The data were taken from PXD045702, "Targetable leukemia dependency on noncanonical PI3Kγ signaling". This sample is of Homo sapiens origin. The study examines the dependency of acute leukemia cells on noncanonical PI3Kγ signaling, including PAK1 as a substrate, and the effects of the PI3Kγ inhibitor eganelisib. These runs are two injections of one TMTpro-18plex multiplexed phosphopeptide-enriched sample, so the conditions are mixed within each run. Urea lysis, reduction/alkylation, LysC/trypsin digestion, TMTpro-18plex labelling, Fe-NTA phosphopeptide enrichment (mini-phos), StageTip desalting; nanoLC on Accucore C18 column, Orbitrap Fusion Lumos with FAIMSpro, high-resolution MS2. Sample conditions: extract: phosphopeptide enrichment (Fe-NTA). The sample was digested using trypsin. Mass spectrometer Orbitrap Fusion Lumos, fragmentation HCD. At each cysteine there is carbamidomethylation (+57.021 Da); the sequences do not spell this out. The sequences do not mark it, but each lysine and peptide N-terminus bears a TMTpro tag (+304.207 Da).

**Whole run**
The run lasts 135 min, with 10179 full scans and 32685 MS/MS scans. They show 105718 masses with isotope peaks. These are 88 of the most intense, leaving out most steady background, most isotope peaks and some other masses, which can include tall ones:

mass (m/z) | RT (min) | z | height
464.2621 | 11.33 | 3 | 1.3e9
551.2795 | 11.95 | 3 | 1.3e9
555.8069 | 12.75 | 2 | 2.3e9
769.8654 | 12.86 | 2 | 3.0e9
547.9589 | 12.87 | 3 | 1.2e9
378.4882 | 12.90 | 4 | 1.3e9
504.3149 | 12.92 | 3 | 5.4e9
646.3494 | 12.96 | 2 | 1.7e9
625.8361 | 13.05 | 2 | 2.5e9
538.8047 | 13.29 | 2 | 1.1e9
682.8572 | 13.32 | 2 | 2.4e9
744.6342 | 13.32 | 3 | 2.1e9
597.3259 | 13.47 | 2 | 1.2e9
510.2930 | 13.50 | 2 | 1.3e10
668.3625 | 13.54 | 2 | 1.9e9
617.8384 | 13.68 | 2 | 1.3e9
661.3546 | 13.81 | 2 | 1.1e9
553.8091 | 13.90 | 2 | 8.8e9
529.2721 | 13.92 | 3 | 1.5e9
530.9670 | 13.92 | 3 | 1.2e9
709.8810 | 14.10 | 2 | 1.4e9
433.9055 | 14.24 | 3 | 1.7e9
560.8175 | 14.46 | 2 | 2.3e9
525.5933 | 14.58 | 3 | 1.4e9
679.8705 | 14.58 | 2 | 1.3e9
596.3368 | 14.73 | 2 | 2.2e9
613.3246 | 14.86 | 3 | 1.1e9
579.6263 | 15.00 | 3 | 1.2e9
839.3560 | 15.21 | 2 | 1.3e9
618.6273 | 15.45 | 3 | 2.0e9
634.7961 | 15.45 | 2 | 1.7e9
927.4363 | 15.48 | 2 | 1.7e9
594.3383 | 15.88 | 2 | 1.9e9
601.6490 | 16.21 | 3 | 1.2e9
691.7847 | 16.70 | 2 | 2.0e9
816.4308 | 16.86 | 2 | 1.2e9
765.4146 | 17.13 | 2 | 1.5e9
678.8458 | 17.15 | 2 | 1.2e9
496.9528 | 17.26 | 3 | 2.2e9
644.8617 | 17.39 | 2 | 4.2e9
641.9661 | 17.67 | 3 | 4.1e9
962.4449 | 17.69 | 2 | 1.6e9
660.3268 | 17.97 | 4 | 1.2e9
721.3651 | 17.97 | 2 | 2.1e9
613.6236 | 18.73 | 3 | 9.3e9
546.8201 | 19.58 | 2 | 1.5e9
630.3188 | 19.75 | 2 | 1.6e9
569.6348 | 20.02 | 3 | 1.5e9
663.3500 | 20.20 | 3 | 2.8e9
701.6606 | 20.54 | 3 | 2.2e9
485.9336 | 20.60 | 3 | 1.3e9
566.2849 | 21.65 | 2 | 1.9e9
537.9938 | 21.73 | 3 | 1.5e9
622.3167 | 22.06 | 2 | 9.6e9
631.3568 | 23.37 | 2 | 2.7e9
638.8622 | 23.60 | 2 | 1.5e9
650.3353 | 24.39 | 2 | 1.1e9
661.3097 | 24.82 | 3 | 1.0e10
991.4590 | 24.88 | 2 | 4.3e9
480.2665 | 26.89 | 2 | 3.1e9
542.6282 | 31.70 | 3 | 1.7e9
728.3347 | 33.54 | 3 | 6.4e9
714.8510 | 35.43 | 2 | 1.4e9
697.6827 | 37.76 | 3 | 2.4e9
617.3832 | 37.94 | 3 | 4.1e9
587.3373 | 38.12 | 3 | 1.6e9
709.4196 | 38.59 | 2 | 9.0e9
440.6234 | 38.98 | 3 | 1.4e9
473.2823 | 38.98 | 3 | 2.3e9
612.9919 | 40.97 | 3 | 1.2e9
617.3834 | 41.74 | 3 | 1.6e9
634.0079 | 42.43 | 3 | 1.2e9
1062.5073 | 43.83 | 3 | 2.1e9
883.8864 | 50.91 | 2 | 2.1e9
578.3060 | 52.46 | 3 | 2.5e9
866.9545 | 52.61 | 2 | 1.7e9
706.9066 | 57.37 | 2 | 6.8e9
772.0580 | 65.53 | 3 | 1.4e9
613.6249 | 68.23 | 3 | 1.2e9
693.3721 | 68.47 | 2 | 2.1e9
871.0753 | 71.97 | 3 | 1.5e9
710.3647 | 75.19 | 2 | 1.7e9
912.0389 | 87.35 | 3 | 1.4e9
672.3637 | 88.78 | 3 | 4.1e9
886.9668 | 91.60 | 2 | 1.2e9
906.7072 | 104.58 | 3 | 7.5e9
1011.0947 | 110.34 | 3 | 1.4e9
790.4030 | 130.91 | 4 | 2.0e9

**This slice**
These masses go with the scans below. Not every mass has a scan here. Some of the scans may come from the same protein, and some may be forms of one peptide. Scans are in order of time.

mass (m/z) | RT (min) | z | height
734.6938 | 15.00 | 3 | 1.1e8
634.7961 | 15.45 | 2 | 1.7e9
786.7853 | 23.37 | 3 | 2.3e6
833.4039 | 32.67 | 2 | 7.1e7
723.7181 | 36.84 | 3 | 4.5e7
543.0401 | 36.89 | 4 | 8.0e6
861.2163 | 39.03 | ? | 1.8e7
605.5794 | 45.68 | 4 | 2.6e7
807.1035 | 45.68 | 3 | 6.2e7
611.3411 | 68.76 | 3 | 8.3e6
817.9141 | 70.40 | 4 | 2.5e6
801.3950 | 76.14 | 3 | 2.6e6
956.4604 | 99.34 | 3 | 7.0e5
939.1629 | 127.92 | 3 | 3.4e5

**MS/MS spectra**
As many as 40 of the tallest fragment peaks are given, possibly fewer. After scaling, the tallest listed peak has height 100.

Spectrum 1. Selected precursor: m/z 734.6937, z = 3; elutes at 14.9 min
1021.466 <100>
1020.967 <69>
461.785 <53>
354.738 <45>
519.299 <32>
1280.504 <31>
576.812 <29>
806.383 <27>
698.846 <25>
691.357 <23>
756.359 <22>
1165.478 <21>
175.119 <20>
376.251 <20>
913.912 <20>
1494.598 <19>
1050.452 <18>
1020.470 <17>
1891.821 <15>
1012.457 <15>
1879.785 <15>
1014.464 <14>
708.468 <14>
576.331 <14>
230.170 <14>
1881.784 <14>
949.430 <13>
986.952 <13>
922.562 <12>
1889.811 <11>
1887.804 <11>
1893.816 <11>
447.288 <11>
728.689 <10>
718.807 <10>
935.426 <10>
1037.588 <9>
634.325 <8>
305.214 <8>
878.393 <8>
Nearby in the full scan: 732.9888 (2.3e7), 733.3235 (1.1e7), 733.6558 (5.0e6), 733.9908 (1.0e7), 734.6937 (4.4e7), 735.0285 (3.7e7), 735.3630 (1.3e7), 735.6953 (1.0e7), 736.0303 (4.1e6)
Putative IDs:
1) RAAEDDEDDDVDTK, 60%
2) something else, 40%
From: Prothymosin alpha (PTMA, P06454), if the peptide is right
Fragment matches: 305.214 is tag ion | 718.807 is b_10 2+ | 728.689 is precursor-H2O 3+

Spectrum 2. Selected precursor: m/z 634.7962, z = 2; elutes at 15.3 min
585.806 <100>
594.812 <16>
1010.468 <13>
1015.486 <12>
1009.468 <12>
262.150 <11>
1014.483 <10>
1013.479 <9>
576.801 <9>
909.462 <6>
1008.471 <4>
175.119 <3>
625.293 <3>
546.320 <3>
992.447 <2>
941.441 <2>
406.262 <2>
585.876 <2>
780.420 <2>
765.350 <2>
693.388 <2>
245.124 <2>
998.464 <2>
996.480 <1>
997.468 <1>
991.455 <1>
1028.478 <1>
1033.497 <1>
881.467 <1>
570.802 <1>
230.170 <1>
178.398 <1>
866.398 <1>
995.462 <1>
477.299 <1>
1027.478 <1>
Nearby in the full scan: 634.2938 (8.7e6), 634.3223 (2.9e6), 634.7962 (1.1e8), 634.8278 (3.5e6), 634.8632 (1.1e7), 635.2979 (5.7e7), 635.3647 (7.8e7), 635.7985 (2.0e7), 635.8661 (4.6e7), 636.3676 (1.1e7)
Putative IDs:
1) TAS(ph)FSESR, 98%
From: ATP-citrate synthase (ACLY, P53396)
Fragment matches: 175.119 is y_1 | 245.124 is y_2-NH3 | 262.150 is y_2 | 406.262 is b_1 | 477.299 is b_2 | 546.320 is b_3-H3PO4 | 585.806 is precursor-H3PO4 2+ | 625.293 is y_5 | 693.388 is b_4-H3PO4 | 765.350 is y_7-H3PO4 | 780.420 is b_5-H3PO4 | 909.462 is b_6-H3PO4

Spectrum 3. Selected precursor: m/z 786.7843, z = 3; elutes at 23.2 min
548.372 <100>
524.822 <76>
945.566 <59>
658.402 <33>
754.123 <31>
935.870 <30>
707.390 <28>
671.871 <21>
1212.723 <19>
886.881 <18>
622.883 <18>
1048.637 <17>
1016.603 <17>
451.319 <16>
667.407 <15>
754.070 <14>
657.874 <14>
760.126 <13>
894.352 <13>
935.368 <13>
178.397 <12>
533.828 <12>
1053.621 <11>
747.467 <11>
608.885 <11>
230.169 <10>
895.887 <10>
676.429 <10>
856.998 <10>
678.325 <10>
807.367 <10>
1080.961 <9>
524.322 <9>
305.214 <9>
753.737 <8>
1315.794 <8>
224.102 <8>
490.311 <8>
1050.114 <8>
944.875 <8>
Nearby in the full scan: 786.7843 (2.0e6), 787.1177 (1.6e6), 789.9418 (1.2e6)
Putative IDs:
1) KQNS(ph)PVAPTAQPK, 99%
From: Coiled-coil and C2 domain-containing protein 1A (CC2D1A, Q6P1N0)
Fragment matches: 305.214 is tag ion | 451.319 is y_1 | 490.311 is b_3 2+ | 524.822 is b_4-H3PO4 2+ | 548.372 is y_2 | 622.883 is b_6-H3PO4 2+ | 658.402 is b_7-H3PO4 2+ | 671.871 is b_6 2+ | 676.429 is y_3 | 707.390 is b_7 2+ | 747.467 is y_4 | 754.123 is precursor-H3PO4 3+ | 856.998 is b_11-H3PO4 2+ | 945.566 is y_6 | 1016.603 is y_7 | 1048.637 is b_4-H3PO4 | 1212.723 is y_9 | 1315.794 is b_7-H3PO4

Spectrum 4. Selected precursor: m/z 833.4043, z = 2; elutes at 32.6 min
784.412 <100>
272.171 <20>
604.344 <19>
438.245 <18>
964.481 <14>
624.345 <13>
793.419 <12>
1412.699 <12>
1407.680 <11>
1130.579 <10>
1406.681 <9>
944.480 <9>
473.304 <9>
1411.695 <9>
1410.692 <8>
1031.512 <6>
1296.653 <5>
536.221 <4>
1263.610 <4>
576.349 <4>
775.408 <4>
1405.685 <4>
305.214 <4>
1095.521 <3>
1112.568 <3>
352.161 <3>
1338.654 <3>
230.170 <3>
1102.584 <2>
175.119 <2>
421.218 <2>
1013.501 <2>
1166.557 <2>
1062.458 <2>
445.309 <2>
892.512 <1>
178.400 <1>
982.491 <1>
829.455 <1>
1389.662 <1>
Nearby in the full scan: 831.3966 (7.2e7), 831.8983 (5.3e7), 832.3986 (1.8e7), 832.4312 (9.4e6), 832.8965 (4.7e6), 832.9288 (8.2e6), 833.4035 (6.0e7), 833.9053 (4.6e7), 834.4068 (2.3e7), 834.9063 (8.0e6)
Putative IDs:
1) PAMPQDSVPS(ph)PR, 99%
From: ATP-citrate synthase (ACLY, P53396)
Fragment matches: 175.119 is y_1 | 272.171 is y_2 | 305.214 is tag ion | 438.245 is y_4-H3PO4 | 445.309 is a_2 | 473.304 is b_2 | 536.221 is y_4 | 576.349 is a_3 | 604.344 is b_3 | 624.345 is y_6-H3PO4 | 784.412 is precursor-H3PO4 2+ | 829.455 is b_5 | 944.480 is b_6 | 964.481 is y_9-H3PO4 | 1013.501 is b_7-H2O | 1031.512 is b_7 | 1062.458 is y_9 | 1095.521 is y_10-H3PO4 | 1102.584 is a_8 | 1112.568 is b_8-H2O | 1130.579 is b_8 | 1166.557 is y_11-H3PO4 | 1296.653 is b_10-H3PO4

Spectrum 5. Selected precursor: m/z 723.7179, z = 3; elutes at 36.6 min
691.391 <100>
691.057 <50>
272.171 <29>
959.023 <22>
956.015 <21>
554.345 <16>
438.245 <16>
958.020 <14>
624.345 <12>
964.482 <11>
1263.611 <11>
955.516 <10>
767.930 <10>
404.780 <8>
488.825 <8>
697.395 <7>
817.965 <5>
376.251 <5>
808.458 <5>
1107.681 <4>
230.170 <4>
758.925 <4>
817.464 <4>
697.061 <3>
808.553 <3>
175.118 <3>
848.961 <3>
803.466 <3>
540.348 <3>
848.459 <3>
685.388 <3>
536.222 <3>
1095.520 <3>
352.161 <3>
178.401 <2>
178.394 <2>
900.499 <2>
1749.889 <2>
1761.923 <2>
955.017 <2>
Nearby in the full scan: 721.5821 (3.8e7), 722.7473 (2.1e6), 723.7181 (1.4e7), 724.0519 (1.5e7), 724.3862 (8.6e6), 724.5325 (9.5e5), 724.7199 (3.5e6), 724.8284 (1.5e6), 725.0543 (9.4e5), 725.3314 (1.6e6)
Against scan 4, the neutral mass is about 503.34 Da heavier. Recurring here: that scan's y_1, y_2 and y_4. Shifted by that mass: that scan's b_3 to 1107.681 (b_5 here).
Putative IDs:
1) AKPAMPQDSVPS(ph)PR, 99%
From: ATP-citrate synthase (ACLY, P53396)
Fragment matches: 175.118 is y_1 | 272.171 is y_2 | 376.251 is b_1 | 404.780 is b_2 2+ | 438.245 is y_4-H3PO4 | 488.825 is b_4 2+ | 536.222 is y_4 | 554.345 is b_5 2+ | 624.345 is y_6-H3PO4 | 691.057 is precursor-H3PO4 3+ | 691.391 is precursor-H3PO4 3+ M+1 | 758.925 is b_9-H2O 2+ | 767.930 is b_9 2+ | 808.458 is b_10-H2O 2+ | 808.553 is b_2 | 817.464 is b_10 2+ | 817.965 is b_10 2+ M+1 | 848.459 is y_13-H3PO4 2+ | 848.961 is y_13-H3PO4 2+ M+1 | 900.499 is b_12-H3PO4 2+ | 964.482 is y_9-H3PO4 | 1095.520 is y_10-H3PO4 | 1107.681 is b_5 | 1263.611 is y_12-H3PO4

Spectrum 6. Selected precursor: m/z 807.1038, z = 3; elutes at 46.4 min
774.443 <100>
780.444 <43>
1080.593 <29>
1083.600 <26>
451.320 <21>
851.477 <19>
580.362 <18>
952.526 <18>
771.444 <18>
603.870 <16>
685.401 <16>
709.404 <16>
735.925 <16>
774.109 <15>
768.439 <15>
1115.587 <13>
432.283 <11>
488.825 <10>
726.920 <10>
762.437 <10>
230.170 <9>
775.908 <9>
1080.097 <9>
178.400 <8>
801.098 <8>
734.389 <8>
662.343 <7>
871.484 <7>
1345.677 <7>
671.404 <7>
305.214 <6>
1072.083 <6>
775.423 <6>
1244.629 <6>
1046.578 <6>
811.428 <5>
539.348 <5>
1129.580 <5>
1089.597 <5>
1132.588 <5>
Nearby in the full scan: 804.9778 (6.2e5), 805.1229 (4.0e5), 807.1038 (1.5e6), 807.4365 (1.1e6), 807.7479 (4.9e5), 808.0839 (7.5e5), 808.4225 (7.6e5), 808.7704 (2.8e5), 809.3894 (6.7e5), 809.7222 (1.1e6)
Putative IDs:
1) KGS(ph)ITEYTAAEEK, 99%
From: BCL2/adenovirus E1B 19 kDa protein-interacting protein 2 (BNIP2, Q12982)
Fragment matches: 305.214 is tag ion | 432.283 is b_3-H3PO4 2+ | 451.320 is y_1 | 488.825 is b_4-H3PO4 2+ | 539.348 is b_5-H3PO4 2+ | 580.362 is y_2 | 603.870 is b_6-H3PO4 2+ | 685.401 is b_7-H3PO4 2+ | 709.404 is y_3 | 734.389 is b_7 2+ | 735.925 is b_8-H3PO4 2+ | 762.437 is y_4-H2O | 771.444 is b_9-H3PO4 2+ | 774.443 is precursor-H3PO4 3+ | 775.908 is b_8-H2O 2+ | 780.444 is y_4 | 801.098 is precursor-H2O 3+ | 811.428 is b_9-H2O 2+ | 851.477 is y_5 | 871.484 is b_11-H3PO4 2+ | 952.526 is y_6 | 1115.587 is y_7 | 1244.629 is y_8 | 1345.677 is y_9

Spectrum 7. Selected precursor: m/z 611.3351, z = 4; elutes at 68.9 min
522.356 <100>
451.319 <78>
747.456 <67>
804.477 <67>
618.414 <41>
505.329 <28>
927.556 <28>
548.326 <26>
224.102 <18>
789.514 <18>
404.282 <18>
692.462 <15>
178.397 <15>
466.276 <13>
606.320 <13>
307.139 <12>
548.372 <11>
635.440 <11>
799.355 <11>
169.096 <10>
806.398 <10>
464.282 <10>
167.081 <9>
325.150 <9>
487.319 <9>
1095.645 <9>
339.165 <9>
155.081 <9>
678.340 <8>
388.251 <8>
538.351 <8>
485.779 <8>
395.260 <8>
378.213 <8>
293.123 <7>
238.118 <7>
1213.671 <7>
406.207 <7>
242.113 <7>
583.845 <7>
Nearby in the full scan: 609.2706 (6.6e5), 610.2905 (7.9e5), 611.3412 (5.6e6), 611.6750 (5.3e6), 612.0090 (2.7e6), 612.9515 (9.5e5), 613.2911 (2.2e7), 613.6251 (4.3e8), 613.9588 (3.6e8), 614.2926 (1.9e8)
Putative IDs:
1) VTLEGPSATAPASS(ph)PGLAK, 60%
2) VTLEGPS(ph)ATAPASSPGLAK, 25%
3) VTLEGPSATAPAS(ph)SPGLAK, 15%
Same sequence; the site is what is uncertain.
From: Coiled-coil and C2 domain-containing protein 1A (CC2D1A, Q6P1N0)
Fragment matches (first sequence): 155.081 is GP internal | 169.096 is AP internal | 224.102 is GPS-H2O internal | 242.113 is GPS internal | 395.260 is y_5 2+ | 404.282 is b_1 | 451.319 is y_1 | 487.319 is b_2-H2O | 505.329 is b_2 | 522.356 is y_2 | 606.320 is y_9 2+ | 618.414 is b_3 | 635.440 is y_3 | 692.462 is y_4 | 747.456 is b_4 | 789.514 is y_5 | 804.477 is b_5 | 1213.671 is b_10-H2O

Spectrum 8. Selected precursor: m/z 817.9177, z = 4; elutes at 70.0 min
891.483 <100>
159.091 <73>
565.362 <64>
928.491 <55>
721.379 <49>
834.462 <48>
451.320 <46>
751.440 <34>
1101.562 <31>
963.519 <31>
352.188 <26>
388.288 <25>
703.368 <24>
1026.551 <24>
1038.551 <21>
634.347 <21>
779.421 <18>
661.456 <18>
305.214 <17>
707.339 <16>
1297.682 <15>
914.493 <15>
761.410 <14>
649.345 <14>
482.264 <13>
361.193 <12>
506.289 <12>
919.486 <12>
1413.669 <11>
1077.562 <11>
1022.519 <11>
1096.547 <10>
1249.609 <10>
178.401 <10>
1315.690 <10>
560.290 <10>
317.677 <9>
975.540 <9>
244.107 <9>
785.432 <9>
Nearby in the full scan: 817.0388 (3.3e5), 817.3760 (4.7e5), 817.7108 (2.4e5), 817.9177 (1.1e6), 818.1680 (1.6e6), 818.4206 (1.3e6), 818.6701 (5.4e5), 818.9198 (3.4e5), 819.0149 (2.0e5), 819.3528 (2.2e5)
Putative IDs:
1) SNQSLGWGDSSKPVSS(ph)PDWNK, 85%
2) SNQSLGWGDSSKPVS(ph)SPDWNK, 10%
Same sequence; the site is what is uncertain.
From: Trinucleotide repeat-containing gene 6A protein (TNRC6A, Q8NDV7)
Fragment matches (first sequence): 159.091 is imm. W | 244.107 is GW internal | 305.214 is tag ion | 451.320 is y_1 | 482.264 is y_5 2+ | 506.289 is b_2 | 560.290 is y_7-H3PO4 2+ | 565.362 is y_2 | 634.347 is b_3 | 703.368 is b_4-H2O | 707.339 is y_9 2+ | 721.379 is b_4 | 751.440 is y_3 | 834.462 is b_5 | 891.483 is b_6 | 919.486 is b_12-H2O 2+ | 928.491 is b_12 2+ | 963.519 is y_5 | 1026.551 is b_14 2+ | 1077.562 is b_7 | 1096.547 is y_14 2+ | 1249.609 is b_9 | 1315.690 is y_9-H3PO4 | 1413.669 is y_9

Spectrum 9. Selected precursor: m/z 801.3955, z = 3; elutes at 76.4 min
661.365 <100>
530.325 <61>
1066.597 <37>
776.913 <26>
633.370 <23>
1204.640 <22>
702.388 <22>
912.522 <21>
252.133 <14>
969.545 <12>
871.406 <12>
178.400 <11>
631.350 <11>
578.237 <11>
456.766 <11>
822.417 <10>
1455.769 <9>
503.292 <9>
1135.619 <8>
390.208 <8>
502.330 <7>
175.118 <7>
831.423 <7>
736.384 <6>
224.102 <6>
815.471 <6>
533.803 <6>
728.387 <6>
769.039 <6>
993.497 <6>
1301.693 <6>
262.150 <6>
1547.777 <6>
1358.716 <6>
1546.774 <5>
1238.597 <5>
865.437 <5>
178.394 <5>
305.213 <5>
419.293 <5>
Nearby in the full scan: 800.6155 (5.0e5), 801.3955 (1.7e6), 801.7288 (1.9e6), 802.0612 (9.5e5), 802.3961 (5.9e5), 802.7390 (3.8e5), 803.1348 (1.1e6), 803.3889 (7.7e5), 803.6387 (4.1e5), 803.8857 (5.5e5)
Putative IDs:
1) PQMPPGPCS(ph)PGPLAQLQSR, 99%
From: Coiled-coil and C2 domain-containing protein 1A (CC2D1A, Q6P1N0)
Fragment matches: 175.118 is y_1 | 252.133 is PPG internal | 262.150 is y_2 | 305.213 is tag ion | 390.208 is y_3 | 456.766 is y_8 2+ | 502.330 is a_2 | 503.292 is y_4 | 530.325 is b_2 | 533.803 is y_10 2+ | 631.350 is y_5 | 633.370 is a_3 | 661.365 is b_3 | 702.388 is y_6 | 815.471 is y_7 | 822.417 is y_16-H3PO4 2+ | 871.406 is y_16 2+ | 912.522 is y_8 | 969.545 is y_9 | 1066.597 is y_10 | 1135.619 is y_11-H3PO4 | 1238.597 is b_9-H3PO4 | 1546.774 is y_15-H3PO4 | 1547.777 is y_15-H3PO4 M+1

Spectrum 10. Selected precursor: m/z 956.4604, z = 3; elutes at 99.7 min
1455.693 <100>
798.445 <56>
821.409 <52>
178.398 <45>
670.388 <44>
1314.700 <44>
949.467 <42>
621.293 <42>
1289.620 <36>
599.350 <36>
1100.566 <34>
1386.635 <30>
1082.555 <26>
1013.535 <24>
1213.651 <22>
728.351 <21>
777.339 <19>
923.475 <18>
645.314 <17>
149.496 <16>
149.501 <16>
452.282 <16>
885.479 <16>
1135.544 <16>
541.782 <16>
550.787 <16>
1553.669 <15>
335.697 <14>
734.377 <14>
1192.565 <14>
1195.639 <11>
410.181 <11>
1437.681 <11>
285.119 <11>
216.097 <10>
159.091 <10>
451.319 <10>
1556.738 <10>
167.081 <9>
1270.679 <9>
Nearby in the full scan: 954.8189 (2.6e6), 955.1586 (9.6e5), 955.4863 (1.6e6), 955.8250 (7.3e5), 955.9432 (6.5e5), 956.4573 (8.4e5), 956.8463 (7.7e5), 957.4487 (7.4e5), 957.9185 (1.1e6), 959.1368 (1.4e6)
Putative IDs:
1) FFAQSQSLTPS(ph)PGWQSLGSSQSR, 99%
From: Trinucleotide repeat-containing gene 6A protein (TNRC6A, Q8NDV7)
Fragment matches: 159.091 is imm. W | 216.097 is QS internal | 452.282 is b_1 | 599.350 is b_2 | 621.293 is y_6 | 645.314 is y_12 2+ | 670.388 is b_3 | 728.351 is y_14-H3PO4 2+ | 734.377 is y_7 | 777.339 is y_14 2+ | 798.445 is b_4 | 821.409 is y_8 | 885.479 is b_5 | 949.467 is y_9 | 1013.535 is b_6 | 1082.555 is b_7-H2O | 1100.566 is b_7 | 1135.544 is y_10 | 1192.565 is y_11 | 1195.639 is b_8-H2O | 1213.651 is b_8 | 1289.620 is y_12 | 1314.700 is b_9 | 1455.693 is y_14-H3PO4 | 1553.669 is y_14 | 1556.738 is y_15-H3PO4

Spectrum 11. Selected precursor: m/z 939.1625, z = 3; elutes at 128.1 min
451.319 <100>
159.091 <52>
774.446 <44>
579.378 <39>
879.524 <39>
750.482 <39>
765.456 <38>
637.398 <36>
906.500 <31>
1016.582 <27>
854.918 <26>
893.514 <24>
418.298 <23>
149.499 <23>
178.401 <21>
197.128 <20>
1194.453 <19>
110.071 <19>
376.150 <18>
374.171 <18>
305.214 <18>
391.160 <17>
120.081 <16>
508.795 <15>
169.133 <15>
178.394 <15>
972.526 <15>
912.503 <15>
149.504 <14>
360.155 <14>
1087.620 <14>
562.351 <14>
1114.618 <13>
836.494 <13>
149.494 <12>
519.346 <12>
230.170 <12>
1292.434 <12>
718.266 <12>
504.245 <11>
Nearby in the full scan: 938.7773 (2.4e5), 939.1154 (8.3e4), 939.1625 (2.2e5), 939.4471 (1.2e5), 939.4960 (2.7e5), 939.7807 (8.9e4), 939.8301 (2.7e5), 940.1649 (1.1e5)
Putative IDs:
1) LTWS(ph)PGSVTNTSLAHELWK, 98%
From: Trinucleotide repeat-containing gene 6A protein (TNRC6A, Q8NDV7)
Fragment matches: 110.071 is imm. H | 159.091 is imm. W | 305.214 is tag ion | 418.298 is b_1 | 451.319 is y_1 | 508.795 is y_5 2+ | 519.346 is b_2 | 637.398 is y_2 | 750.482 is y_3 | 774.446 is b_4-H3PO4 | 879.524 is y_4 | 906.500 is precursor-H3PO4 3+ | 972.526 is y_15 2+ | 1016.582 is y_5 | 1087.620 is y_6 | 1114.618 is b_8-H3PO4

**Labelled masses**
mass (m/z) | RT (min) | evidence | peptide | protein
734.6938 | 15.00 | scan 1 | RAAEDDEDDDVDTK (uncertain) | PTMA, if the peptide is right
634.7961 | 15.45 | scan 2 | TAS(ph)FSESR | ACLY
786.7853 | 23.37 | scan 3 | KQNS(ph)PVAPTAQPK | CC2D1A
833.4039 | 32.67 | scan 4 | PAMPQDSVPS(ph)PR | ACLY
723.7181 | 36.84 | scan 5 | AKPAMPQDSVPS(ph)PR | ACLY
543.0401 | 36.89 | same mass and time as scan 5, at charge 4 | AKPAMPQDSVPS(ph)PR | ACLY
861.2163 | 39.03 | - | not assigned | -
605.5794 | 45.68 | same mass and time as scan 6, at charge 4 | KGS(ph)ITEYTAAEEK | BNIP2
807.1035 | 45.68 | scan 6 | KGS(ph)ITEYTAAEEK | BNIP2
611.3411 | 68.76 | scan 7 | VTLEGPSATAPASS(ph)PGLAK (site uncertain) | CC2D1A
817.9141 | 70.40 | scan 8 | SNQSLGWGDSSKPVSS(ph)PDWNK (site uncertain) | TNRC6A
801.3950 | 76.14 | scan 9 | PQMPPGPCS(ph)PGPLAQLQSR | CC2D1A
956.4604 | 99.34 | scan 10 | FFAQSQSLTPS(ph)PGWQSLGSSQSR | TNRC6A
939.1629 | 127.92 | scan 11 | LTWS(ph)PGSVTNTSLAHELWK | TNRC6A

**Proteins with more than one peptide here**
- Scans 2, 4 and 5: 3 peptides of ATP-citrate synthase (ACLY, P53396). These scans cover residues 453-460 and 470-483 of its 1101 residues.
- Scans 3, 7 and 9: 3 peptides of Coiled-coil and C2 domain-containing protein 1A (CC2D1A, Q6P1N0). These scans cover residues 226-263 and 452-464 of its 951 residues.
- Scans 8, 10 and 11: 3 peptides of Trinucleotide repeat-containing gene 6A protein (TNRC6A, Q8NDV7). These scans cover residues 928-948, 1701-1719 and 1859-1881 of its 1962 residues.